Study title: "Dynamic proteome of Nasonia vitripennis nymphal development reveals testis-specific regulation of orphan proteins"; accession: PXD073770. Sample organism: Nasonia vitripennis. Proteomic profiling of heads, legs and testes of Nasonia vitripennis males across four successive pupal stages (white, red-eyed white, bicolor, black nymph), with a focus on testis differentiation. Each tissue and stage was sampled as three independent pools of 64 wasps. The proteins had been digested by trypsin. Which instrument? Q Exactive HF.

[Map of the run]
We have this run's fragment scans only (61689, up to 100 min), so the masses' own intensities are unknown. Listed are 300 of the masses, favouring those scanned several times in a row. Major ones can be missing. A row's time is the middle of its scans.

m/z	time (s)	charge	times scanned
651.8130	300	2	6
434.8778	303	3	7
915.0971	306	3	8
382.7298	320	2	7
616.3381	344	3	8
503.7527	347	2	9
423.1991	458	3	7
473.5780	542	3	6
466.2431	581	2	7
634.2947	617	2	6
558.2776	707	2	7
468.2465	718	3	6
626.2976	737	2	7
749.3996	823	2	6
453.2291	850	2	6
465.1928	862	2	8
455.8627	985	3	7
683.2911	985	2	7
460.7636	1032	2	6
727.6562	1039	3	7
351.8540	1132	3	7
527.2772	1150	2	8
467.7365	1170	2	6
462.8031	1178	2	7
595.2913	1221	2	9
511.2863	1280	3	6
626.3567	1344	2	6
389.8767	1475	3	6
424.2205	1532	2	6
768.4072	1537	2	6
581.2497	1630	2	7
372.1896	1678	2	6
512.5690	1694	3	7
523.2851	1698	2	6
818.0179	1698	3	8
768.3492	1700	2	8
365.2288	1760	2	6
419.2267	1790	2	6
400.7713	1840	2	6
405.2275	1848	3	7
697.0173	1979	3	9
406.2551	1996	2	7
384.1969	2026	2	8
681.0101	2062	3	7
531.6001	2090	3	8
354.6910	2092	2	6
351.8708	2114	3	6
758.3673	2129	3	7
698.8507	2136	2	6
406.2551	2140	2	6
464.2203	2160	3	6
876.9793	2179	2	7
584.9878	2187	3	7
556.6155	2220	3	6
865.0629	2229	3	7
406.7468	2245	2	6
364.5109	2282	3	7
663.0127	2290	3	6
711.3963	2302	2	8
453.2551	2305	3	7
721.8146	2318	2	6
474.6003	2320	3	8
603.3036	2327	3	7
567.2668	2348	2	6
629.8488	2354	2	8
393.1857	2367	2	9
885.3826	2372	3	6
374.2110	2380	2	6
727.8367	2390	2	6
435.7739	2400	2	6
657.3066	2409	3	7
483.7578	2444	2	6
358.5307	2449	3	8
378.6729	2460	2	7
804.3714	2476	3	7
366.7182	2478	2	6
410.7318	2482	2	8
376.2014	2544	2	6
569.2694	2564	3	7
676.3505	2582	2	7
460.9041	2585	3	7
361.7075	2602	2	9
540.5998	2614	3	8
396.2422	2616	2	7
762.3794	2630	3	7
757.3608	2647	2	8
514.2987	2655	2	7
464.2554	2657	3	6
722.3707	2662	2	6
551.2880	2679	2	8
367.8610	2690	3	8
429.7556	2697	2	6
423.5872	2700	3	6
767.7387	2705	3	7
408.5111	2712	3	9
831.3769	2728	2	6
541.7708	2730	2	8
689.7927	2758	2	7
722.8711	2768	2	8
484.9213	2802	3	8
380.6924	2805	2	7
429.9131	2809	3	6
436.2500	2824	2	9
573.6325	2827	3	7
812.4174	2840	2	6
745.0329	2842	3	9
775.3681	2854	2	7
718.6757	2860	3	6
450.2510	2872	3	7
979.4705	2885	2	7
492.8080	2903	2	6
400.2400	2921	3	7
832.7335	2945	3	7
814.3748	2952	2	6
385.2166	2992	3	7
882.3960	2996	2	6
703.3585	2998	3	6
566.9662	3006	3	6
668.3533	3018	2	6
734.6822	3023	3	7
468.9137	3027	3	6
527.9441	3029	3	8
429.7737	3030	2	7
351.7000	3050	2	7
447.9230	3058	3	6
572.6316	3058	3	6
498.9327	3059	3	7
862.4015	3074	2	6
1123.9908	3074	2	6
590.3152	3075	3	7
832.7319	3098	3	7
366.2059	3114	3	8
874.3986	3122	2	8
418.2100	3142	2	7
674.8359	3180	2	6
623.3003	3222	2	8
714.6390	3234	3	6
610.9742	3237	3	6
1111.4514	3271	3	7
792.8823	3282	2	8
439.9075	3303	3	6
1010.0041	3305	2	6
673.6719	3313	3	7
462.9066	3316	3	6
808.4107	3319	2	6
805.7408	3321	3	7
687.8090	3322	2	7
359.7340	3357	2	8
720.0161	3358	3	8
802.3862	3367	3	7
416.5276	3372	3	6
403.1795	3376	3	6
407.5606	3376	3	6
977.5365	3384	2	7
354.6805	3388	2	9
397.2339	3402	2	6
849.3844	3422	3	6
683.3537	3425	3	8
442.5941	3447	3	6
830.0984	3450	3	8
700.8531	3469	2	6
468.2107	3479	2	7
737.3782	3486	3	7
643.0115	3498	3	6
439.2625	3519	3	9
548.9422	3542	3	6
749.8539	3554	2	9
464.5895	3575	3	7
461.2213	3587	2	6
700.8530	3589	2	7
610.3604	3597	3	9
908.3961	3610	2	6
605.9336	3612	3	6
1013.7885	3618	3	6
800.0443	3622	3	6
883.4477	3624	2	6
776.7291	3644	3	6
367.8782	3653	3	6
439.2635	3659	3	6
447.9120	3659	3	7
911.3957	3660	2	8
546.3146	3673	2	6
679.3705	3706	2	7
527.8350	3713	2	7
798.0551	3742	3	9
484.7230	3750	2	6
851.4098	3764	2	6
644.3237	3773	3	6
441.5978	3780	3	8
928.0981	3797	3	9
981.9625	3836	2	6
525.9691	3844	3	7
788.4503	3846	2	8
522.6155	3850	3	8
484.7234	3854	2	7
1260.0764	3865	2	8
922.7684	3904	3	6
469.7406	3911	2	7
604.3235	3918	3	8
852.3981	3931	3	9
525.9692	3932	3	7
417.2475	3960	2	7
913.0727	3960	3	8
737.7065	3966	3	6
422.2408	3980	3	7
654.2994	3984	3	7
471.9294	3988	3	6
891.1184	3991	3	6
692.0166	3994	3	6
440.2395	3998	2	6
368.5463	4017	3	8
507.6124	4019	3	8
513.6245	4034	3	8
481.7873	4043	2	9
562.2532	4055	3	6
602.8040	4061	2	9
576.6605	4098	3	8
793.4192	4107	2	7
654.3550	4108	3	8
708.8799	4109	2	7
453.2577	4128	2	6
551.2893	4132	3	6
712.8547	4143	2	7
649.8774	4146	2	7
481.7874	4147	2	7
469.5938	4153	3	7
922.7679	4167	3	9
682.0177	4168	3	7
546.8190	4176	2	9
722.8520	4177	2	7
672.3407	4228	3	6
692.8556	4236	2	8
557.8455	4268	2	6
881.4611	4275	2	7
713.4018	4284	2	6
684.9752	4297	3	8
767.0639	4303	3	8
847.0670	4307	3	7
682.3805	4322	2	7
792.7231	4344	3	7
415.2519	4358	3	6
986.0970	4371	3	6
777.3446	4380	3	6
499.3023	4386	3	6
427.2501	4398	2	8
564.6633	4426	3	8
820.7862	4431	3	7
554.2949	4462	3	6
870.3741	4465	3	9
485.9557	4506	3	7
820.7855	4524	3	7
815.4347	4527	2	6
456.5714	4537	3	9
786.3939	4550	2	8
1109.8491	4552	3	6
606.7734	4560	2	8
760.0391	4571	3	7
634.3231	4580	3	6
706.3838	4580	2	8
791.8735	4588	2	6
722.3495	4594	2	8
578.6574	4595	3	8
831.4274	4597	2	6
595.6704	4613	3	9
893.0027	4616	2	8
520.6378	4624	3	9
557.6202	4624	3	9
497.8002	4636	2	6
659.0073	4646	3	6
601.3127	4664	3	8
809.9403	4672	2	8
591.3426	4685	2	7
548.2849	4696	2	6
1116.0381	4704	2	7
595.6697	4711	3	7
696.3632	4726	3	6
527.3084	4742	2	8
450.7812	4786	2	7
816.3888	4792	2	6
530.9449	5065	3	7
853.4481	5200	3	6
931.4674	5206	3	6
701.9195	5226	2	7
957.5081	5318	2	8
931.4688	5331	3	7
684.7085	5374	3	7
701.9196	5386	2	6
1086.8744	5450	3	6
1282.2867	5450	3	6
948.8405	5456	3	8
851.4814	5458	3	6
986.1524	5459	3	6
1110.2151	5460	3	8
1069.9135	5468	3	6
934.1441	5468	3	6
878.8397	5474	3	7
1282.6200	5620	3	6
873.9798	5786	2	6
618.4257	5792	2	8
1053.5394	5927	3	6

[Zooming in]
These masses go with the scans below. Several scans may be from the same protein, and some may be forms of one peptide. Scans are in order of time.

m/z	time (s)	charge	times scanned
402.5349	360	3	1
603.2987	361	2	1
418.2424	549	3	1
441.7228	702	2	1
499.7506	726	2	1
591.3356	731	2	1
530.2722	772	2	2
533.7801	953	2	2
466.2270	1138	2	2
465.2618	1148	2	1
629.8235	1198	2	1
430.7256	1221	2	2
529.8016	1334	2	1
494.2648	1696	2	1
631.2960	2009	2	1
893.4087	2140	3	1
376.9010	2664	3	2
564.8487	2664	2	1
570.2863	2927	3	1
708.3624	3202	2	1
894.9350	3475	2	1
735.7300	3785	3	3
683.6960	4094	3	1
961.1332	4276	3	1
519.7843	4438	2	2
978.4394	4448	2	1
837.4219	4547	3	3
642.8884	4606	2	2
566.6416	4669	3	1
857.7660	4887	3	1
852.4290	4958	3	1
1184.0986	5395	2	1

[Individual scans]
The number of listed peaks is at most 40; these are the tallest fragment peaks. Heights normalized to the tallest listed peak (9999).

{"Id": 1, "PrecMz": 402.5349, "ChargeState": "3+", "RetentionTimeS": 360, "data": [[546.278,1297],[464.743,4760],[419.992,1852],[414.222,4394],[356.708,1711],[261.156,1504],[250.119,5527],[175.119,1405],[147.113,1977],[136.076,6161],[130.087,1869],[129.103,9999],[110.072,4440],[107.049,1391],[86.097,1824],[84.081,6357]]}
Peak assignments: 147.113 [y1 +K], 261.156 [y2 +N], 356.708 [y6^2], 414.222 [y7^2 +D], 464.743 [y8^2 +T], 546.278 [y9^2 +Y], 129.103 [y1-18], 130.087 [y1-17], 250.119 [a2], 84.081 [immonium K-17], 110.072 [immonium H], 136.076 [immonium Y]
Ranking:
  NYTDSHKVNK - 0.99
From: Rieske domain-containing protein (A0A7M7H9V1)

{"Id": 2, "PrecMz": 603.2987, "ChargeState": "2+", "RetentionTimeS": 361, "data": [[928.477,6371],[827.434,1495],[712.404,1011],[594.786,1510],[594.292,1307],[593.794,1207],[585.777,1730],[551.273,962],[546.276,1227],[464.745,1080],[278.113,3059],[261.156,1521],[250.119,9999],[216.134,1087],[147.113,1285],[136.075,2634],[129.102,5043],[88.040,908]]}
The same neutral mass as scan 1, at another charge and at about the same time. Recurring here: that scan's y1, y2, y8^2 and y9^2.
Peak assignments: 147.113 [y1 +K], 261.156 [y2 +N], 712.404 [y6], 827.434 [y7 +D], 928.477 [y8 +T], 464.745 [y8^2], 546.276 [y9^2 +Y], 278.113 [b2 +NY], 129.102 [y1-18], 250.119 [a2], 594.292 [precursor-18^2], 594.786 [precursor-17^2], 88.040 [immonium D], 136.075 [immonium Y]
Ranking:
  NYTDSHKVNK - 0.99
From: Rieske domain-containing protein (A0A7M7H9V1)

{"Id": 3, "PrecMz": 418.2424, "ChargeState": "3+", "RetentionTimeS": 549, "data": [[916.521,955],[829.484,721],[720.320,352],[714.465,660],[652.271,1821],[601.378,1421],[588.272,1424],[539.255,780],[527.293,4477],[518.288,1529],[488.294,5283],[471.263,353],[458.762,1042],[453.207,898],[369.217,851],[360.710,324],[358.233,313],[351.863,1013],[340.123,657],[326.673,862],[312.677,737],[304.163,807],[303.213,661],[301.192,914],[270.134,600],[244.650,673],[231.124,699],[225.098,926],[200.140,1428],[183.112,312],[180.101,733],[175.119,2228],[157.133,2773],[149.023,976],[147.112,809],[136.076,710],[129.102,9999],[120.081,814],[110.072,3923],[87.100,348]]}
Peak assignments: 175.119 [y1 +R], 303.213 [y2 +K], 488.294 [y4 +AN], 244.650 [y4^2], 601.378 [y5 +L], 301.192 [y5^2], 714.465 [y6 +L], 829.484 [y7 +D], 916.521 [y8 +S], 458.762 [y8^2], 527.293 [y9^2 +H], 351.863 [y9^3], 200.140 [b2 +AK], 539.255 [b5 +HSD], 270.134 [b5^2], 326.673 [b6^2 +L], 471.263 [y4-17], 518.288 [y9-18^2], 183.112 [b2-17], 225.098 [internal HS], 340.123 [internal HSD], 453.207 [internal HSDL], 110.072 [immonium H]
Ranking:
  AKHSDLLANKR - 0.99
From: Rieske domain-containing protein (A0A7M7H9V1)

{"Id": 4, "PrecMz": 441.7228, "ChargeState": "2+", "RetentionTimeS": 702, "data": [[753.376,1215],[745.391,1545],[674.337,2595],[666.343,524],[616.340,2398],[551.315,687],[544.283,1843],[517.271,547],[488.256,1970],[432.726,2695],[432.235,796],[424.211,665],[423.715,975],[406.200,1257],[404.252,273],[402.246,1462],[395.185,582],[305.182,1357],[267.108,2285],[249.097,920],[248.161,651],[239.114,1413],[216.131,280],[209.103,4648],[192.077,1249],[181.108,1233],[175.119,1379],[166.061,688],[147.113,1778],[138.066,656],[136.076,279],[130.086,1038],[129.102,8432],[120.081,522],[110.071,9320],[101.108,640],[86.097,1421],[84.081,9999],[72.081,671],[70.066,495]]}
Peak assignments: 175.119 [y1 +R], 402.246 [y3 +NL], 517.271 [y4 +D], 616.340 [y5 +V], 267.108 [b2 +HE], 249.097 [b2-18], 239.114 [a2], 72.081 [immonium V], 86.097 [immonium L/I], 110.071 [immonium H]
Ranking:
  HEVDNLR - 0.90
From: G domain-containing protein (107980959, A0A7M7J2Y3)
Probable second peptide in the scan: KSDFVGTK (2+), giving 147.113 [y1], 248.161 [y2], 305.182 [y3], 404.252 [y4], 551.315 [y5], 666.343 [y6], 753.376 [y7]

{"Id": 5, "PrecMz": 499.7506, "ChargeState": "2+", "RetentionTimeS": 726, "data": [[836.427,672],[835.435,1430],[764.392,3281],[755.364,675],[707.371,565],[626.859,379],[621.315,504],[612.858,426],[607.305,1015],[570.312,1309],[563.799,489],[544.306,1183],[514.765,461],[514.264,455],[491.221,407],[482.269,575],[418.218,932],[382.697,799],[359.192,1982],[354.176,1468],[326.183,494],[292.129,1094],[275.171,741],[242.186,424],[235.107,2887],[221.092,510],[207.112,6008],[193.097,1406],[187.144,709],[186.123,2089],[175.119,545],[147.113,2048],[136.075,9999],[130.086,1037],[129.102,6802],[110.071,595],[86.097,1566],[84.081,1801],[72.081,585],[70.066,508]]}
Peak assignments: 147.113 [y1 +K], 359.192 [y3 +PD], 544.306 [y5 +GK], 707.371 [y6 +Y], 764.392 [y7 +G], 382.697 [y7^2], 835.435 [y8 +A], 418.218 [y8^2], 235.107 [b2 +YA], 292.129 [b3 +G], 129.102 [y1-18], 130.086 [y1-17], 207.112 [a2], 186.123 [internal GK], 193.097 [internal GY-28], 221.092 [internal GY], 70.066 [immonium P], 84.081 [immonium K-17], 136.075 [immonium Y]
Ranking:
  YAGYGKPDK - 0.99
From: Rieske domain-containing protein (A0A7M7H9V1)

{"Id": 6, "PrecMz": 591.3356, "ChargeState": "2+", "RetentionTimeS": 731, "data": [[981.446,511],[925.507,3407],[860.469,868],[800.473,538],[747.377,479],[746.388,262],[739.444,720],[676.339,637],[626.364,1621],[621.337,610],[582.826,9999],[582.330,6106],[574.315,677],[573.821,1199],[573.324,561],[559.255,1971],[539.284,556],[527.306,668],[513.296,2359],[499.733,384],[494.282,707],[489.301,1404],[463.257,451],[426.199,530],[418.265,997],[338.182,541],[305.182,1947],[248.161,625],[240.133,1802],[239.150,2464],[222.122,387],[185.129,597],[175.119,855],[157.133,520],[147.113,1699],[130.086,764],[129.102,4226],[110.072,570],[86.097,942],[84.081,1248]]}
Peak assignments: 147.113 [y1 +K], 248.161 [y2 +T], 305.182 [y3 +G], 418.265 [y4 +I], 489.301 [y5 +A], 626.364 [y6 +H], 739.444 [y7 +L], 925.507 [y9 +GE], 463.257 [y9^2], 527.306 [y10^2 +K], 129.102 [y1-18], 130.086 [y1-17], 239.150 [b2-18], 240.133 [b2-17], 426.199 [b4-17], 539.284 [b5-17], 676.339 [b6-17], 338.182 [b6-18^2], 746.388 [b7-18], 747.377 [b7-17], 860.469 [b8-17], 582.330 [precursor-18^2], 582.826 [precursor-17^2], 157.133 [internal AI-28], 185.129 [internal AI], 84.081 [immonium K-17], 86.097 [immonium L/I], 110.072 [immonium H]
Ranking:
  QKGELHAIGTK - 0.99
From: Rieske domain-containing protein (A0A7M7H9V1)

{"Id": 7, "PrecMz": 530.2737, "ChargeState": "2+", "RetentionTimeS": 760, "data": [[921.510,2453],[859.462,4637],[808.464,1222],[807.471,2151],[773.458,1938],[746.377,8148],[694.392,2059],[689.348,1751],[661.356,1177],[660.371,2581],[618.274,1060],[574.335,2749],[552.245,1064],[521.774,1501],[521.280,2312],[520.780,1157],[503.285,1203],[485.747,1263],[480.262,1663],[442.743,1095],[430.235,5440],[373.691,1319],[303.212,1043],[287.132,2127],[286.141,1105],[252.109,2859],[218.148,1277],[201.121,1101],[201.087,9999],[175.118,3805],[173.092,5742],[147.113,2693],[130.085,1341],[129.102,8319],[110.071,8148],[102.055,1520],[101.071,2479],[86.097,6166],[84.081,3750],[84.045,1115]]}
Peak assignments: 147.113 [y1 +K], 303.212 [y2 +R], 503.285 [y4 +AE], 574.335 [y5 +A], 689.348 [y6 +D], 746.377 [y7 +G], 373.691 [y7^2], 859.462 [y8 +L], 430.235 [y8^2], 201.087 [b2 +AE], 129.102 [y1-18], 130.085 [y1-17], 485.747 [y9-18^2], 173.092 [a2], 286.141 [internal LGD], 84.045 [immonium E-18], 84.081 [immonium K-17], 86.097 [immonium L/I], 102.055 [immonium E]
Ranking:
  AELGDAAERK - 0.99
From: Reticulon-like protein (A0A7M7T9Y5)

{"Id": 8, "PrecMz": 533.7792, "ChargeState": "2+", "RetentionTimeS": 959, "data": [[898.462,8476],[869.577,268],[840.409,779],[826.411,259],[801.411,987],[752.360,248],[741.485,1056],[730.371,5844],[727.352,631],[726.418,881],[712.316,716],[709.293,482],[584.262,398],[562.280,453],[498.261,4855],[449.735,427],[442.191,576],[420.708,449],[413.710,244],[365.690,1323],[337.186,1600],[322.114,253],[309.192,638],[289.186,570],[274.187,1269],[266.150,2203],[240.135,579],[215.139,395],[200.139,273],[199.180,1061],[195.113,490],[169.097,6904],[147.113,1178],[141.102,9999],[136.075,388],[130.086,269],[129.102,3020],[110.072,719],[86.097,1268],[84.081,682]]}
Peak assignments: 147.113 [y1 +K], 289.186 [y3 +AA], 562.280 [y6 +ASD], 730.371 [y8 +PA], 365.690 [y8^2], 801.411 [y9 +A], 898.462 [y10 +P], 449.735 [y10^2], 498.261 [y11^2 +P], 169.097 [b2 +AP], 266.150 [b3 +P], 337.186 [b4 +A], 129.102 [y1-18], 130.086 [y1-17], 200.139 [y2-18], 141.102 [a2], 309.192 [a4], 195.113 [internal PP], 240.135 [internal APA], 442.191 [internal PAASD], 84.081 [immonium K-17]
Ranking:
  APPAPAASDAAK - 0.99
From: Reticulon-like protein (A0A7M7T9Y5)

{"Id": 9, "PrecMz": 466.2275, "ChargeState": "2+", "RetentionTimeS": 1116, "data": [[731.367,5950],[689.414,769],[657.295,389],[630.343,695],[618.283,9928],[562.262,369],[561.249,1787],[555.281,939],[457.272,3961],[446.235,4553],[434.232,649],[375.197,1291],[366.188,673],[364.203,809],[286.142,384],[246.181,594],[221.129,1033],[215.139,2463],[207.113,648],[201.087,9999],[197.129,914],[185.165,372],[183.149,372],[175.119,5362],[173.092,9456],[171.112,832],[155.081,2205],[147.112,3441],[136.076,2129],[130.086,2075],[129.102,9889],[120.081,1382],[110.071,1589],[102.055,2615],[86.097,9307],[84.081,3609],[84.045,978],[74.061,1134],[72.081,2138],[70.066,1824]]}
Against scan 7, the neutral mass is about 128.09 Da lighter. Shared peaks include that scan's b2. Moved by the same mass: that scan's y2 to 175.119 (y1 here), y4 to 375.197 (y3 here), y5 to 446.235 (y4 here), y7 to 618.283 (y6 here), y8 to 731.367 (y7 here).
Peak assignments: 175.119 [y1 +R], 375.197 [y3 +AE], 446.235 [y4 +A], 618.283 [y6 +GD], 731.367 [y7 +L], 366.188 [y7^2], 201.087 [b2 +AE], 173.092 [a2], 171.112 [internal LG], 286.142 [internal LGD], 84.045 [immonium E-18], 86.097 [immonium L/I], 102.055 [immonium E]
Ranking:
  AELGDAAER - 0.99
From: Reticulon-like protein (A0A7M7T9Y5)

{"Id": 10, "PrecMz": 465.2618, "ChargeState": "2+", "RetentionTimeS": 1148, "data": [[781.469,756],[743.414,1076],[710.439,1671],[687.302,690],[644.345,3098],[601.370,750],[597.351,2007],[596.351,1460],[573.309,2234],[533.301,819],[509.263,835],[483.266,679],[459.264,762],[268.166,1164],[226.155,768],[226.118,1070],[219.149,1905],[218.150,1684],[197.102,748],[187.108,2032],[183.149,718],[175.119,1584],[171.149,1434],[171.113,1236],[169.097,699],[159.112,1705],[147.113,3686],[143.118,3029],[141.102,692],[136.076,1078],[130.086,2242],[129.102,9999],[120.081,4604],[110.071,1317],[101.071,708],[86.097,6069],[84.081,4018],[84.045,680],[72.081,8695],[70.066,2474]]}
Peak assignments: 175.119 [y1 +R], 459.264 [y4 +GQV], 573.309 [y5 +N], 644.345 [y6 +A], 743.414 [y7 +V], 187.108 [b2 +VS], 169.097 [b2-18], 268.166 [b3-18], 159.112 [a2], 72.081 [immonium V], 84.045 [immonium Q-17], 101.071 [immonium Q]
Ranking:
  VSVANGQVR - 0.99
From: Rieske domain-containing protein (A0A7M7H9V1)

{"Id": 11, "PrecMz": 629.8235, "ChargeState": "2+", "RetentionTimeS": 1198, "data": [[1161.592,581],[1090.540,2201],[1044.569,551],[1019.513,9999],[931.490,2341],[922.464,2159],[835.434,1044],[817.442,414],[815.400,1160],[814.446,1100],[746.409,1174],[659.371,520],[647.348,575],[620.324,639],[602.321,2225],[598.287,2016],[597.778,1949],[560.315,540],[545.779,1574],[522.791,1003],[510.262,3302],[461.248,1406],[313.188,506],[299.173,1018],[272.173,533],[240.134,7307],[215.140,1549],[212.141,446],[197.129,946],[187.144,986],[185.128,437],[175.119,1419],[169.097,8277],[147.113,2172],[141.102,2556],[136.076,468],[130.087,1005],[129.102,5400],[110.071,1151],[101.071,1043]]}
Peak assignments: 175.119 [y1 +R], 461.248 [y5], 560.315 [y6 +V], 647.348 [y7 +S], 835.434 [y9 +ST], 922.464 [y10 +S], 1019.513 [y11 +P], 510.262 [y11^2], 1090.540 [y12 +A], 545.779 [y12^2], 1161.592 [y13 +A], 169.097 [b2 +PA], 240.134 [b3 +A], 141.102 [a2], 212.141 [a3], 299.173 [internal VGAA]
Ranking:
  PAAPSSTSVGAASR - 0.99
From: Protein transport protein Sec61 subunit beta (100113628, A0A7M7G1Q7)

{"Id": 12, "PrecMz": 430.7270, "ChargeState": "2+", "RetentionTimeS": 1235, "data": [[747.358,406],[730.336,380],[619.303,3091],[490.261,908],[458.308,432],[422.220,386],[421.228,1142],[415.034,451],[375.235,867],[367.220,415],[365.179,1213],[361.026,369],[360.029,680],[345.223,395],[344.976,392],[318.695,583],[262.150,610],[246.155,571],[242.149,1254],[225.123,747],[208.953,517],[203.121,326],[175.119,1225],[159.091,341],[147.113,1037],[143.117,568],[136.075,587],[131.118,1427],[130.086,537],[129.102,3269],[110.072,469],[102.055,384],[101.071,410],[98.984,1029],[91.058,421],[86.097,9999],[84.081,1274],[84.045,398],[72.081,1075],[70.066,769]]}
Peak assignments: 175.119 [y1 +R], 262.150 [y2 +S], 375.235 [y3 +L], 490.261 [y4 +D], 619.303 [y5 +E], 747.358 [y6 +Q], 242.149 [b2 +IQ], 730.336 [y6-17], 365.179 [y6-18^2], 225.123 [b2-17], 84.045 [immonium E-18], 86.097 [immonium L/I], 101.071 [immonium Q], 102.055 [immonium E]
Ranking:
  IQEDLSR - 0.95
  LQEDLSR - 0.05
Mass alone cannot separate the I and L versions.
From: G domain-containing protein (107980959, A0A7M7J2Y3)

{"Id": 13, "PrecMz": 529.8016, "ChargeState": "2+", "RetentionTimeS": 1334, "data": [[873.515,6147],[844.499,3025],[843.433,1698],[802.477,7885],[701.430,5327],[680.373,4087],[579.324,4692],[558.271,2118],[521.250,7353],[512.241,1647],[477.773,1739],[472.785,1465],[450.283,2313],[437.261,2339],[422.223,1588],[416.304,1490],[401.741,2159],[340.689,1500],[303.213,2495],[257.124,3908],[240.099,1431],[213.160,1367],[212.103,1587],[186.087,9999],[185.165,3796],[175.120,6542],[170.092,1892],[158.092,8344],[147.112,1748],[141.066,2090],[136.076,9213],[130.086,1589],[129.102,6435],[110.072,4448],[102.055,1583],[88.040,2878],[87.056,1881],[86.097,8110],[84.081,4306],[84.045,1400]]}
Peak assignments: 175.120 [y1 +R], 303.213 [y2 +K], 701.430 [y6], 802.477 [y7 +T], 401.741 [y7^2], 873.515 [y8 +A], 437.261 [y8^2], 186.087 [b2 +NA], 257.124 [b3 +A], 240.099 [b3-17], 87.056 [a1], 158.092 [a2], 84.081 [immonium K-17], 86.097 [immonium L/I], 88.040 [immonium D]
Ranking:
  NAATGLDIKR - 0.99
From: Rieske domain-containing protein (A0A7M7H9V1)
Probable second peptide in the scan: ESYTEFKR (2+), giving 450.283 [y3], 579.324 [y4], 680.373 [y5], 843.433 [y6]

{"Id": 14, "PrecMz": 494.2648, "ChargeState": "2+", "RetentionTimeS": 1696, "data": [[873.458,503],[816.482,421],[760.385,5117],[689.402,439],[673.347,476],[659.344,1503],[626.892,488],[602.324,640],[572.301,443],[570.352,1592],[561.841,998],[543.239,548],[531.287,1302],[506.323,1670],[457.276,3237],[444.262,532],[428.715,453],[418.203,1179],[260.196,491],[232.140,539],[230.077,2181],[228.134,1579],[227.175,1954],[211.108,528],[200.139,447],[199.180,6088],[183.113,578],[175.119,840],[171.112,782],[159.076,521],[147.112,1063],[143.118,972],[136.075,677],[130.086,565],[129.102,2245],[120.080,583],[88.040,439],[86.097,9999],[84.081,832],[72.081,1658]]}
Peak assignments: 175.119 [y1 +R], 232.140 [y2 +G], 418.203 [y4 +GE], 531.287 [y5 +L], 602.324 [y6 +A], 659.344 [y7 +G], 760.385 [y8 +T], 228.134 [b2 +LN], 428.715 [y9-18^2], 211.108 [b2-17], 200.139 [a2], 143.118 [internal LG-28], 159.076 [internal TG], 171.112 [internal LG], 86.097 [immonium L/I]
Ranking:
  LNTGALGEGR - 0.99
From: Rieske domain-containing protein (A0A7M7H9V1)

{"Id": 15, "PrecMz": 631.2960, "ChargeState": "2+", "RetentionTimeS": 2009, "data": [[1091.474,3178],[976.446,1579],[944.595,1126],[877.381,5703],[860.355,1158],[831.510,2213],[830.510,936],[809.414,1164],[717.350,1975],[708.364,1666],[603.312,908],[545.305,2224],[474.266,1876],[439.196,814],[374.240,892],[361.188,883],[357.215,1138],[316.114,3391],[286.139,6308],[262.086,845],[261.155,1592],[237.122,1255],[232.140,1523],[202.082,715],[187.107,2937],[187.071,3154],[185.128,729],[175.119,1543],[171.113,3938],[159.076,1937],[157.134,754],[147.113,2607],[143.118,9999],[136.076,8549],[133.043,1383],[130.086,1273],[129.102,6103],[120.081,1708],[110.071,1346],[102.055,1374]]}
Peak assignments: 147.113 [y1 +K], 261.155 [y2 +N], 374.240 [y3 +L], 603.312 [y5 +ND], 717.350 [y6 +N], 877.381 [y7 +C[+57.0215]], 439.196 [y7^2], 976.446 [y8 +V], 1091.474 [y9 +D], 171.113 [b2 +GI], 286.139 [b3 +D], 129.102 [y1-18], 130.086 [y1-17], 357.215 [y3-17], 860.355 [y7-17], 143.118 [a2], 133.043 [immonium C(cam)]
Ranking:
  GIDVC[+57.0215]NNDLNK - 0.99
From: G domain-containing protein (107980959, A0A7M7J2Y3)

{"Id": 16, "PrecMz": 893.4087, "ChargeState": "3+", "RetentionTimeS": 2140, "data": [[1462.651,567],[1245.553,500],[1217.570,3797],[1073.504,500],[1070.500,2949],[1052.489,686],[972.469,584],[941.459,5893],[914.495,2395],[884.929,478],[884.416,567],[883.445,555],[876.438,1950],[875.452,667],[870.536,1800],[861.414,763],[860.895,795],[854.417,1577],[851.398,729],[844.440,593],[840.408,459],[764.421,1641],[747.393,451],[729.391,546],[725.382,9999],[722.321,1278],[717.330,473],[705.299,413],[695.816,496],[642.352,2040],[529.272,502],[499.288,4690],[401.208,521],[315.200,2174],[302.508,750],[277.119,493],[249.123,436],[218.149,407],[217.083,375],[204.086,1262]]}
Peak assignments: 218.149 [y2 +AK], 315.200 [y3 +P], 499.288 [y5 +PS], 725.382 [y7 +PE], 854.417 [y8 +E], 941.459 [y9 +S], 1070.500 [y10 +E], 1217.570 [y11 +F], 717.330 [y13^2 +SE], 401.208 [b4], 529.272 [b5 +Q], 642.352 [b6 +L], 729.391 [b7 +S], 972.469 [b10 +GGE], 1073.504 [b11 +T], 1245.553 [b13 +GD], 1052.489 [y10-18], 722.321 [b15-18^2], 217.083 [internal SE], 249.123 [internal EF-28], 277.119 [internal EF]
Ranking:
  SNKAQLSGGETGDSEFESEPEPSPAK - 0.99
From: Reticulon-like protein (A0A7M7T9Y5)

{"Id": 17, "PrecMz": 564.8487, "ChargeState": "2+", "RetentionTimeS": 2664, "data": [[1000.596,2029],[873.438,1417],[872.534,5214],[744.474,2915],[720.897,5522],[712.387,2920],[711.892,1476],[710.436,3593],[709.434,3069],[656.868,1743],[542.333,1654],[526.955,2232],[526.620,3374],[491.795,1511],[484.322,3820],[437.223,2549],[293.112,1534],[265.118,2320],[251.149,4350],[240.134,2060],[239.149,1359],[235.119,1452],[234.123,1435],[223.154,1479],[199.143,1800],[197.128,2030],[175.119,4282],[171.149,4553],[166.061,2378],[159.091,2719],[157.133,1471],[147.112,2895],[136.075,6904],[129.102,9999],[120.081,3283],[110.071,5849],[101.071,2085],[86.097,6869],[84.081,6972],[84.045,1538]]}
Peak assignments: 175.119 [y1 +R], 484.322 [y4 +PVI], 744.474 [y6 +FL], 872.534 [y7 +Q], 1000.596 [y8 +Q], 239.149 [b2-18], 240.134 [b2-17], 84.045 [immonium Q-17], 84.081 [immonium K-17], 86.097 [immonium L/I], 101.071 [immonium Q], 120.081 [immonium F]
Ranking:
  KQQFLPVIR - 0.99
From: G domain-containing protein (107980959, A0A7M7J2Y3)

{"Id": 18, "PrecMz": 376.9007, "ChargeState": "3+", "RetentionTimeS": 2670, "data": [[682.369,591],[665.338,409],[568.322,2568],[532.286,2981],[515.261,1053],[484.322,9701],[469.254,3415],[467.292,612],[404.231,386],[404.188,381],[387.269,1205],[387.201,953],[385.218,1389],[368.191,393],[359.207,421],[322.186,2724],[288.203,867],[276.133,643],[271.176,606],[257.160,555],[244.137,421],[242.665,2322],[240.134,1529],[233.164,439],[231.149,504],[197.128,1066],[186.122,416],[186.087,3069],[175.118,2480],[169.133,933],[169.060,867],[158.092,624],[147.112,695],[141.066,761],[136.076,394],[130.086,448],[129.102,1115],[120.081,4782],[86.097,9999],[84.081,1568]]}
Peak assignments: 175.118 [y1 +R], 288.203 [y2 +I], 387.269 [y3 +V], 484.322 [y4 +P], 242.665 [y4^2], 257.160 [b2 +KQ], 385.218 [b3 +Q], 532.286 [b4 +F], 158.092 [y1-17], 271.176 [y2-17], 467.292 [y4-17], 240.134 [b2-17], 120.081 [b2-18^2], 368.191 [b3-17], 515.261 [b4-17], 169.133 [internal PV-28], 197.128 [internal PV], 276.133 [internal QF], 84.081 [immonium K-17], 86.097 [immonium L/I]
Ranking:
  KQQFLPVIR - 0.99
From: G domain-containing protein (107980959, A0A7M7J2Y3)

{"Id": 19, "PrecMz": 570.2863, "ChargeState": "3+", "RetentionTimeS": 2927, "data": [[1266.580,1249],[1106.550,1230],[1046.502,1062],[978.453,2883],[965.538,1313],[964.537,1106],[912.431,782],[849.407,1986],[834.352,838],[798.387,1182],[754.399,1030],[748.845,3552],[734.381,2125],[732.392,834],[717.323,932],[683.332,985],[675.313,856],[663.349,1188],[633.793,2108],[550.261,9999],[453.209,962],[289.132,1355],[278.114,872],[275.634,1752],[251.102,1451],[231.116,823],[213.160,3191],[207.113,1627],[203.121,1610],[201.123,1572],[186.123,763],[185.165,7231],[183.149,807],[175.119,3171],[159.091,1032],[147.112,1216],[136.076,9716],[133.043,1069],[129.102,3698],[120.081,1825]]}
Peak assignments: 175.119 [y1 +R], 453.209 [y3 +YD], 550.261 [y4 +P], 275.634 [y4^2], 663.349 [y5 +L], 734.381 [y6 +A], 849.407 [y7 +D], 978.453 [y8 +E], 1106.550 [y9 +K], 1266.580 [y10 +C[+57.0215]], 633.793 [y10^2], 683.332 [y11^2 +V], 748.845 [y12^2 +M], 798.387 [y13^2 +V], 213.160 [b2 +IV], 1046.502 [b9], 185.165 [a2], 203.121 [internal VM-28], 231.116 [internal VM], 289.132 [internal C[+57.0215]K], 133.043 [immonium C(cam)], 136.076 [immonium Y]
Ranking:
  IVMVC[+57.0215]KEDALPYDR - 0.99
From: Rieske domain-containing protein (A0A7M7H9V1)

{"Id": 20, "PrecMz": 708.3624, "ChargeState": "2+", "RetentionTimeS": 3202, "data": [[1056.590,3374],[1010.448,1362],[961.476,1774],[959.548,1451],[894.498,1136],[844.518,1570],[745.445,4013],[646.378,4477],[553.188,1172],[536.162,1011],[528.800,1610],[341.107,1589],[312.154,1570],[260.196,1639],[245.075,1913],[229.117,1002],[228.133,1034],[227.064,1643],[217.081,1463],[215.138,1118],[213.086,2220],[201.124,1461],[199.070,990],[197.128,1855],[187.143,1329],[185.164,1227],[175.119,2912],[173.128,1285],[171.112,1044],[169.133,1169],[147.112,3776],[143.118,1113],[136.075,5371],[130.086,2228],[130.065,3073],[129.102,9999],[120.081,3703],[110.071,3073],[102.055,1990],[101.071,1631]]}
Peak assignments: 147.112 [y1 +K], 260.196 [y2 +L], 646.378 [y6], 745.445 [y7 +V], 844.518 [y8 +V], 959.548 [y9 +D], 1056.590 [y10 +P], 528.800 [y10^2], 245.075 [b2 +ED], 129.102 [y1-18], 130.086 [y1-17], 227.064 [b2-18], 341.107 [b3-18], 553.188 [b5-18], 102.055 [a1], 217.081 [a2], 312.154 [internal PDV]
Ranking:
  EDNPDVVGTVELK at M+1 - 0.99
From: Rieske domain-containing protein (A0A7M7H9V1)

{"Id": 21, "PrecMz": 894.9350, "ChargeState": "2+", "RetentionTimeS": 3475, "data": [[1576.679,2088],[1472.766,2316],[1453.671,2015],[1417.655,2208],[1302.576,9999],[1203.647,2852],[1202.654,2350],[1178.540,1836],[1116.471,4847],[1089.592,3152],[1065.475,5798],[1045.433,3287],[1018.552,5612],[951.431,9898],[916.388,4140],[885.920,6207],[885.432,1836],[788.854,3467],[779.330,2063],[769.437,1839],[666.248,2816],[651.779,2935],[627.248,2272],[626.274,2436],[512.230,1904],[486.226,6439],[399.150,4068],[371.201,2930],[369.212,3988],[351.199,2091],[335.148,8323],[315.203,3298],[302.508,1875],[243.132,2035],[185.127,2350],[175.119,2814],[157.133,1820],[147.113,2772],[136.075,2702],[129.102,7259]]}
Peak assignments: 175.119 [y1 +R], 627.248 [y4 +YC[+57.0215]E], 951.431 [y7 +PQV], 1065.475 [y8 +N], 1178.540 [y9 +I], 1576.679 [y13], 788.854 [y13^2], 885.920 [precursor-18^2], 399.150 [internal PDAD], 512.230 [internal PDADI], 626.274 [internal PDADIN], 136.075 [immonium Y]
Ranking:
  IVPDADINPQVYC[+57.0215]ER - 0.90
From: Tumor protein p53-inducible protein 13 (A0A7M7GES5)
Probable second peptide in the scan: ALTTVWAEHLSEDC[+57.0215]R (2+), giving 185.127 [b2], 335.148 [y2], 666.248 [y5], 779.330 [y6], 916.388 [y7], 1045.433 [y8], 1116.471 [y9]

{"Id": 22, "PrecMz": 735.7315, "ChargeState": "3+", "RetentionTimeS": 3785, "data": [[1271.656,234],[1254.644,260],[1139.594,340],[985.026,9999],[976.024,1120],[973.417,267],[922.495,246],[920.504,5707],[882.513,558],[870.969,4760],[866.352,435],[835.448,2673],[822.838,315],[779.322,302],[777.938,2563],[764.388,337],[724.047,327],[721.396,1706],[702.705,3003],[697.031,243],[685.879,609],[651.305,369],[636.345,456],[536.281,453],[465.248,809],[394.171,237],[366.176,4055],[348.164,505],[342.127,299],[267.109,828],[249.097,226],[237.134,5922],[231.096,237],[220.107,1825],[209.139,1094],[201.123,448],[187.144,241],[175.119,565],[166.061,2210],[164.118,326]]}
Peak assignments: 175.119 [y1 +R], 636.345 [y12^2], 685.879 [y13^2 +V], 721.396 [y14^2 +A], 777.938 [y15^2 +I], 835.448 [y16^2 +D], 870.969 [y17^2 +A], 920.504 [y18^2 +V], 985.026 [y19^2 +E], 702.705 [y20^3 +H], 237.134 [b2 +VH], 366.176 [b3 +E], 465.248 [b4 +V], 536.281 [b5 +A], 651.305 [b6 +D], 764.388 [b7 +I], 1254.644 [y12-17], 976.024 [y19-18^2], 348.164 [b3-18], 209.139 [a2], 249.097 [internal HE-18], 267.109 [internal HE]
Ranking:
  VHEVADIAVANANAAVSELRR - 0.90
From: Reticulon-like protein (A0A7M7T9Y5)

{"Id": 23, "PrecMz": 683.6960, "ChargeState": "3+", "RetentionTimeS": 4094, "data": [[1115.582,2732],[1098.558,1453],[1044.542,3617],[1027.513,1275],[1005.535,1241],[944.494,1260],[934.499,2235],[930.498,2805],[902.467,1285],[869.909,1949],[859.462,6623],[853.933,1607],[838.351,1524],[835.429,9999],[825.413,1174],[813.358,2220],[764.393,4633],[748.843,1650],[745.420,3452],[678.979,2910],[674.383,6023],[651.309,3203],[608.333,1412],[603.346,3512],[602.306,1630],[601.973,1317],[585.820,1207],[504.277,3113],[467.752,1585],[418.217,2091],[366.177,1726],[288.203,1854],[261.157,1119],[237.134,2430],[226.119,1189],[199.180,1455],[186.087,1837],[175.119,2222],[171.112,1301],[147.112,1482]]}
Compared with scan 22, this peptide measures about 156.11 Da lighter. Recurring here: scan 22's b2, b3, b6, b7 and y1.
Peak assignments: 175.119 [y1 +R], 288.203 [y2 +L], 504.277 [y4 +SE], 603.346 [y5 +V], 674.383 [y6 +A], 745.420 [y7 +A], 859.462 [y8 +N], 930.498 [y9 +A], 1044.542 [y10 +N], 1115.582 [y11 +A], 237.134 [b2 +VH], 366.177 [b3 +E], 651.309 [b6 +VAD], 764.393 [b7 +I], 835.429 [b8 +A], 418.217 [b8^2], 934.499 [b9 +V], 467.752 [b9^2], 1005.535 [b10 +A], 1027.513 [y10-17], 1098.558 [y11-17], 171.112 [internal VA], 186.087 [internal AN]
Ranking:
  VHEVADIAVANANAAVSELR - 0.99
From: Reticulon-like protein (A0A7M7T9Y5)

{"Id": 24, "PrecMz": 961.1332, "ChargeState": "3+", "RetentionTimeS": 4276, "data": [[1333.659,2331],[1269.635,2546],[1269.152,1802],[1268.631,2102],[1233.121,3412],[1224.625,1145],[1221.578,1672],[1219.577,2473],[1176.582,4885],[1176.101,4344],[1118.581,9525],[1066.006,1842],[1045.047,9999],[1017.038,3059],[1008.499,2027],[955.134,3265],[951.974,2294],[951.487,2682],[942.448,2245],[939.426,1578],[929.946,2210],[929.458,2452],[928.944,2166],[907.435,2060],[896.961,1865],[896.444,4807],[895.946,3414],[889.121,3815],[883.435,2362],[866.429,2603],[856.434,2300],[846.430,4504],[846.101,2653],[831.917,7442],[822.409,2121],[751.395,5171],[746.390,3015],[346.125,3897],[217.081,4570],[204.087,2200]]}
Peak assignments: 751.395 [y6], 866.429 [y7 +D], 831.917 [y14^2], 895.946 [y15^2 +Q], 1045.047 [y18^2 +GIK], 1118.581 [y19^2 +F], 1176.101 [y20^2 +D], 1233.121 [y21^2 +N], 1268.631 [y22^2 +A], 217.081 [b2 +SE], 346.125 [b3 +E], 1219.577 [b11], 1008.499 [b18^2], 1066.006 [b19^2 +D], 951.487 [y16-17^2], 1224.625 [y21-17^2], 942.448 [b17-17^2], 955.134 [precursor-18^3], 896.444 [y15^2 isotope]
Ranking:
  SEEANDFGIKQPIISRDDDMFGLQR - 0.90
From: Reticulon-like protein (A0A7M7T9Y5)

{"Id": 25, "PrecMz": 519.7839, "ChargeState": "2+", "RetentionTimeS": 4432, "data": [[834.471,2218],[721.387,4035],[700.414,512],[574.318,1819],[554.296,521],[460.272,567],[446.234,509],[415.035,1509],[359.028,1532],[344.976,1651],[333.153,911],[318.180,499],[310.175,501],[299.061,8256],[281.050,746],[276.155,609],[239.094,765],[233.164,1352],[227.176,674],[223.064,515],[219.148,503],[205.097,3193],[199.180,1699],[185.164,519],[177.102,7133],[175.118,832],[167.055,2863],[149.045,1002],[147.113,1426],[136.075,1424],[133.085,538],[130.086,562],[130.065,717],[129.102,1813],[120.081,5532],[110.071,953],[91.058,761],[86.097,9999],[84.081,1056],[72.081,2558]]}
Peak assignments: 147.113 [y1 +K], 276.155 [y2 +E], 460.272 [y4 +AL], 574.318 [y5 +N], 721.387 [y6 +F], 834.471 [y7 +L], 205.097 [b2 +GF], 318.180 [b3 +L], 129.102 [y1-18], 130.086 [y1-17], 177.102 [a2], 333.153 [internal FNA], 84.081 [immonium K-17], 86.097 [immonium L/I], 120.081 [immonium F]
Ranking:
  GFLFNALEK - 0.99
From: G domain-containing protein (107980959, A0A7M7J2Y3)

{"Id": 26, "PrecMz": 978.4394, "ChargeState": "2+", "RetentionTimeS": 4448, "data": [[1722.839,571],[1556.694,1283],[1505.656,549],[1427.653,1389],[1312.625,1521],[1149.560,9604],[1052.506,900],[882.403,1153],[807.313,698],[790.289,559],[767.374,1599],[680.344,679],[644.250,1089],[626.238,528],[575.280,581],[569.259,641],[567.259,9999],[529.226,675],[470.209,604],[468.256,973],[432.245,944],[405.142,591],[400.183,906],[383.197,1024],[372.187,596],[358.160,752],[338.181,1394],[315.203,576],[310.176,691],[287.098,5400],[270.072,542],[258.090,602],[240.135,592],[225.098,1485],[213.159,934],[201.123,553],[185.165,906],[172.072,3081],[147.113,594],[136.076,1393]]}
Peak assignments: 147.113 [y1 +K], 310.176 [y2 +Y], 470.209 [y3 +C[+57.0215]], 567.259 [y4 +P], 680.344 [y5 +L], 767.374 [y6 +S], 882.403 [y7 +D], 1052.506 [y9 +GL], 1149.560 [y10 +P], 575.280 [y10^2], 1312.625 [y11 +Y], 1427.653 [y12 +D], 1556.694 [y13 +E], 172.072 [b2 +NG], 287.098 [b3 +D], 400.183 [b4 +I], 529.226 [b5 +E], 644.250 [b6 +D], 807.313 [b7 +Y], 270.072 [b3-17], 626.238 [b6-18], 790.289 [b7-17], 372.187 [a4], 201.123 [internal SL], 258.090 [internal PC[+57.0215]], 358.160 [internal DIE], 136.076 [immonium Y]
Ranking:
  NGDIEDYPGLDSLPC[+57.0215]YK - 0.99
From: Rieske domain-containing protein (A0A7M7H9V1)

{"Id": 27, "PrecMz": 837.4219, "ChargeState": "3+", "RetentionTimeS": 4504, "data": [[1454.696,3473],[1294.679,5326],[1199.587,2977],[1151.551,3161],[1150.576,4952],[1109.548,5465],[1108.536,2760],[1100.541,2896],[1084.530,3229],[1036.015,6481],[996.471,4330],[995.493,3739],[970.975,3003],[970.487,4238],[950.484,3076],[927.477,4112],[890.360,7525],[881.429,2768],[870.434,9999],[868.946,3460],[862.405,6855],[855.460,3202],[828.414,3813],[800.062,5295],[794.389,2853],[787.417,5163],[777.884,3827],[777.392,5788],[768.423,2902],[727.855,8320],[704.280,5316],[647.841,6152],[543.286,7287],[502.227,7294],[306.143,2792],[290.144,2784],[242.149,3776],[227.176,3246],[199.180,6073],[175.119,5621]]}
Peak assignments: 175.119 [y1 +R], 1150.576 [y9], 787.417 [y14^2], 868.946 [y15^2 +Y], 950.484 [y16^2 +Y], 1036.015 [y18^2 +GN]
Ranking:
  IPTQGNYYPLAAAGYIEDERIR - 0.90
From: Alpha-mannosidase (100116564, A0A7M7G2Y6)
Probable second peptide in the scan: LLDETSLWVC[+57.0215]PINDSPKPPSSR (3+), giving 227.176 [b2], 543.286 [y5], 855.460 [y8], 970.487 [y9], 1084.530 [y10], 1294.679 [y12], 1454.696 [y13]

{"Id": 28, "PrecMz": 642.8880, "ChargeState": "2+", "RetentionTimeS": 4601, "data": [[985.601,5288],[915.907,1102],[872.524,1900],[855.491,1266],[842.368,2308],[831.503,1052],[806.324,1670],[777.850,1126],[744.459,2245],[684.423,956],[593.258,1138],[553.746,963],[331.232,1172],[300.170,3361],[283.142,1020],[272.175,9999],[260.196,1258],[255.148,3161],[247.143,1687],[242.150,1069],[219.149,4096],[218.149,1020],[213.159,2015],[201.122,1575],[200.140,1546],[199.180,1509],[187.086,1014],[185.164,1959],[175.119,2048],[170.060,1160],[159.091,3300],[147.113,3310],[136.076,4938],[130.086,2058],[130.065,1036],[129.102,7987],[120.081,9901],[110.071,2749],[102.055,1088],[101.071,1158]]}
Peak assignments: 147.113 [y1 +K], 218.149 [y2 +A], 331.232 [y3 +L], 744.459 [y7], 872.524 [y8 +Q], 985.601 [y9 +I], 300.170 [b2 +WI], 129.102 [y1-18], 130.086 [y1-17], 200.140 [y2-18], 201.122 [y2-17], 855.491 [y8-17], 272.175 [a2], 101.071 [immonium Q], 159.091 [immonium W]
Ranking:
  WIIQSNLVLAK - 0.99
From: G domain-containing protein (107980959, A0A7M7J2Y3)

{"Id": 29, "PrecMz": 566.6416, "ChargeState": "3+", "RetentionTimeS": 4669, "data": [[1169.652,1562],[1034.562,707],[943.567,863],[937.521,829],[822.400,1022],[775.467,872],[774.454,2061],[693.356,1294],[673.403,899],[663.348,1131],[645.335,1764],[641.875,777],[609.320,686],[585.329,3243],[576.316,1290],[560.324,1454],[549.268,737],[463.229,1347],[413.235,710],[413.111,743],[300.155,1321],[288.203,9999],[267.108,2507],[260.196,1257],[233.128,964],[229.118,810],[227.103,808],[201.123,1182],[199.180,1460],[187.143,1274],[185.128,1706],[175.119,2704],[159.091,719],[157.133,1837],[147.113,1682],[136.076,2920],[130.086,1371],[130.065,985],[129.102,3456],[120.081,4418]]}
Peak assignments: 147.113 [y1 +K], 260.196 [y2 +L], 560.324 [y4 +WN], 673.403 [y5 +L], 774.454 [y6 +T], 937.521 [y7 +Y], 1034.562 [y8 +P], 267.108 [b2 +HE], 463.229 [b4 +PV], 576.316 [b5 +L], 663.348 [b6 +S], 129.102 [y1-18], 130.086 [y1-17], 609.320 [y10-17^2], 645.335 [b6-18], 136.076 [immonium Y], 159.091 [immonium W]
Ranking:
  HEPVLSPYTLWNLK at M+1 - 0.99
From: G domain-containing protein (107980959, A0A7M7J2Y3)

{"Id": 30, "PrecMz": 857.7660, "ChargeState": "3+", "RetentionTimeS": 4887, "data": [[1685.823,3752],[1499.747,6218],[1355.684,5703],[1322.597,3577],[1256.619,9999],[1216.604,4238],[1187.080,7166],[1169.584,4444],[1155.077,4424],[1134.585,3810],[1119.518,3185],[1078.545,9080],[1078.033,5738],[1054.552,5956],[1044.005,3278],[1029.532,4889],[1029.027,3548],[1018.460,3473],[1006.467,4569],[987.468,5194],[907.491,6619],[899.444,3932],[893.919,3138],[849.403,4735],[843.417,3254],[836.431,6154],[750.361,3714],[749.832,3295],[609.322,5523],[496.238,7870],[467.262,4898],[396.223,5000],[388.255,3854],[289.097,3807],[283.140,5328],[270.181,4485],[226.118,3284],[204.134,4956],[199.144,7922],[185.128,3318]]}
Peak assignments: 204.134 [y2 +GK], 496.238 [y4 +YE], 609.322 [y5 +L], 907.491 [y8 +ANL], 1054.552 [y9 +F], 1169.584 [y10 +D], 1256.619 [y11 +S], 1355.684 [y12 +V], 1078.033 [y20^2], 1187.080 [y22^2 +AM[+15.9949]], 199.144 [b2 +VV], 270.181 [b3 +A], 1006.467 [b10], 1216.604 [b12 +PI], 1155.077 [y22-64^2], 750.361 [b15-18^2], 1029.532 [b20-18^2], 836.431 [precursor-64^3]
Ranking:
  VVAM[+15.9949]SSSGRDPIVSDFANLLYEGK - 0.99
From: Rieske domain-containing protein (A0A7M7H9V1)

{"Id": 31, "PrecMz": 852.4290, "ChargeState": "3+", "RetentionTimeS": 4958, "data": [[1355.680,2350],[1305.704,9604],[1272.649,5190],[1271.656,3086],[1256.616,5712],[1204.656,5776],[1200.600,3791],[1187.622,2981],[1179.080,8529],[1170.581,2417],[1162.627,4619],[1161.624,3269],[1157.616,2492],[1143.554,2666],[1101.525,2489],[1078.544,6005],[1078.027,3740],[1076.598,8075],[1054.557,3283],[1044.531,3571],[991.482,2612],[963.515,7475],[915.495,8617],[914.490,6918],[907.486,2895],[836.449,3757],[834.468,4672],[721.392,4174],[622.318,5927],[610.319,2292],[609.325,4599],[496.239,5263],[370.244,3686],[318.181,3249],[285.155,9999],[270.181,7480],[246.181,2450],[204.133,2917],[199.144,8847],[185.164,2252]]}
Against scan 30, the neutral mass is about 16.01 Da lighter. Recurring here: scan 30's y2, y4, y5, y8, y9, y11, y12 and y20^2. Shifted by that mass, divided by the ion's charge: that scan's b12 to 1200.600, y22^2 to 1179.080.
Peak assignments: 204.133 [y2 +GK], 496.239 [y4 +YE], 609.325 [y5 +L], 836.449 [y7 +NL], 907.486 [y8 +A], 1054.557 [y9 +F], 1256.616 [y11 +SD], 1355.680 [y12 +V], 1078.027 [y20^2], 1143.554 [y21^2 +M], 1179.080 [y22^2 +A], 199.144 [b2 +VV], 270.181 [b3 +A], 1200.600 [b12]
Ranking:
  VVAMSSSGRDPIVSDFANLLYEGK - 0.90
From: Rieske domain-containing protein (A0A7M7H9V1)

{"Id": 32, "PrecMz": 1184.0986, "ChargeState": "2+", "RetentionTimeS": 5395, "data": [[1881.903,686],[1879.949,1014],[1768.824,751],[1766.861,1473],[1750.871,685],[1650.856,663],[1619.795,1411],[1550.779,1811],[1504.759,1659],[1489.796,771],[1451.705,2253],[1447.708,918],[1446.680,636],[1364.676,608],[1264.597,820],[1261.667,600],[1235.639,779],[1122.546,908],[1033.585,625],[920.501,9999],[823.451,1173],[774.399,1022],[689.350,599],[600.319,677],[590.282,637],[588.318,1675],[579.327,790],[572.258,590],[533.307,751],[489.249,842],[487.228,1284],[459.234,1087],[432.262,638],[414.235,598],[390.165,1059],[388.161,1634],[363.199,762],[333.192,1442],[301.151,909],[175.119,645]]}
Peak assignments: 333.192 [y2 +WK], 432.262 [y3 +V], 579.327 [y4 +F], 823.451 [y6 +PF], 920.501 [y7 +P], 1033.585 [y8 +L], 1261.667 [y10 +NN], 1447.708 [y12 +GE], 1504.759 [y13 +G], 1619.795 [y14 +D], 1766.861 [y15 +F], 1879.949 [y16 +L], 388.161 [b3 +WSN], 487.228 [b4 +V], 600.319 [b5 +L], 1446.680 [b13], 459.234 [a4], 301.151 [internal SNV], 414.235 [internal SNVL], 489.249 [internal PPFF], 588.318 [internal PPFFV], 774.399 [internal PPFFVW]
Ranking:
  WSNVLFDGGENNLPPFFVWK at M+1 - 0.90
From: G domain-containing protein (107980959, A0A7M7J2Y3)

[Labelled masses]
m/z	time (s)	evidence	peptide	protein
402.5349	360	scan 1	NYTDSHKVNK	Rieske domain-containing protein (A0A7M7H9V1)
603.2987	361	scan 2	NYTDSHKVNK	Rieske domain-containing protein (A0A7M7H9V1)
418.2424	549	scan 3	AKHSDLLANKR	Rieske domain-containing protein (A0A7M7H9V1)
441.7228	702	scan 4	HEVDNLR	G domain-containing protein (A0A7M7J2Y3)
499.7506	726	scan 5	YAGYGKPDK	Rieske domain-containing protein (A0A7M7H9V1)
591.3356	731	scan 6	QKGELHAIGTK	Rieske domain-containing protein (A0A7M7H9V1)
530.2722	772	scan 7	AELGDAAERK	Reticulon-like protein (A0A7M7T9Y5)
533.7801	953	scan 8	APPAPAASDAAK	Reticulon-like protein (A0A7M7T9Y5)
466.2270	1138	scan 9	AELGDAAER	Reticulon-like protein (A0A7M7T9Y5)
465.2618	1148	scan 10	VSVANGQVR	Rieske domain-containing protein (A0A7M7H9V1)
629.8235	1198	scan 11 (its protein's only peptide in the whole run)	PAAPSSTSVGAASR	Protein transport protein Sec61 subunit beta (A0A7M7G1Q7) (rests on one peptide)
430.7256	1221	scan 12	IQEDLSR	G domain-containing protein (A0A7M7J2Y3)
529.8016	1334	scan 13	NAATGLDIKR	Rieske domain-containing protein (A0A7M7H9V1)
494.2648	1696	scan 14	LNTGALGEGR	Rieske domain-containing protein (A0A7M7H9V1)
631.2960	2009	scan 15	GIDVC[+57.0215]NNDLNK	G domain-containing protein (A0A7M7J2Y3)
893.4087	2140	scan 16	SNKAQLSGGETGDSEFESEPEPSPAK	Reticulon-like protein (A0A7M7T9Y5)
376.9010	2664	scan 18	KQQFLPVIR	G domain-containing protein (A0A7M7J2Y3)
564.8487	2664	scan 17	KQQFLPVIR	G domain-containing protein (A0A7M7J2Y3)
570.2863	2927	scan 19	IVMVC[+57.0215]KEDALPYDR	Rieske domain-containing protein (A0A7M7H9V1)
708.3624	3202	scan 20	EDNPDVVGTVELK at M+1	Rieske domain-containing protein (A0A7M7H9V1)
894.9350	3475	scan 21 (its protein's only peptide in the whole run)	IVPDADINPQVYC[+57.0215]ER	Tumor protein p53-inducible protein 13 (A0A7M7GES5) (rests on one peptide)
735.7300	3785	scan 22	VHEVADIAVANANAAVSELRR	Reticulon-like protein (A0A7M7T9Y5)
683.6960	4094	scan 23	VHEVADIAVANANAAVSELR	Reticulon-like protein (A0A7M7T9Y5)
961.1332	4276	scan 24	SEEANDFGIKQPIISRDDDMFGLQR	Reticulon-like protein (A0A7M7T9Y5)
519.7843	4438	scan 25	GFLFNALEK	G domain-containing protein (A0A7M7J2Y3)
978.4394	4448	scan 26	NGDIEDYPGLDSLPC[+57.0215]YK	Rieske domain-containing protein (A0A7M7H9V1)
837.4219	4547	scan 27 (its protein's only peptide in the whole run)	IPTQGNYYPLAAAGYIEDERIR	Alpha-mannosidase (A0A7M7G2Y6) (rests on one peptide)
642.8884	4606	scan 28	WIIQSNLVLAK	G domain-containing protein (A0A7M7J2Y3)
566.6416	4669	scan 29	HEPVLSPYTLWNLK at M+1	G domain-containing protein (A0A7M7J2Y3)
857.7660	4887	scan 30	VVAM[+15.9949]SSSGRDPIVSDFANLLYEGK	Rieske domain-containing protein (A0A7M7H9V1)
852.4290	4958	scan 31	VVAMSSSGRDPIVSDFANLLYEGK	Rieske domain-containing protein (A0A7M7H9V1)
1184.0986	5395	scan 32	WSNVLFDGGENNLPPFFVWK at M+1	G domain-containing protein (A0A7M7J2Y3)

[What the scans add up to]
- Scans 1, 2, 3, 5, 6, 10, 13, 14, 19, 20, 26, 30 and 31: 11 peptides of Rieske domain-containing protein (A0A7M7H9V1). These scans cover residues 39-49, 57-66, 80-105, 108-118, 158-171, 204-213, 255-264, 341-353, 463-471 and 493-516 of its 587 residues.
- Scans 4, 12, 15, 17, 18, 25, 28, 29 and 32: 8 peptides of G domain-containing protein (107980959, A0A7M7J2Y3). These scans cover residues 1360-1366, 1418-1435, 1502-1521, 1633-1646, 1655-1663, 1683-1693 and 1713-1721 of its 1907 residues.
- Scans 7, 8, 9, 16, 22, 23 and 24: 7 peptides of Reticulon-like protein (A0A7M7T9Y5). These scans cover residues 162-186, 214-225, 370-395, 405-414 and 536-556 of its 644 residues.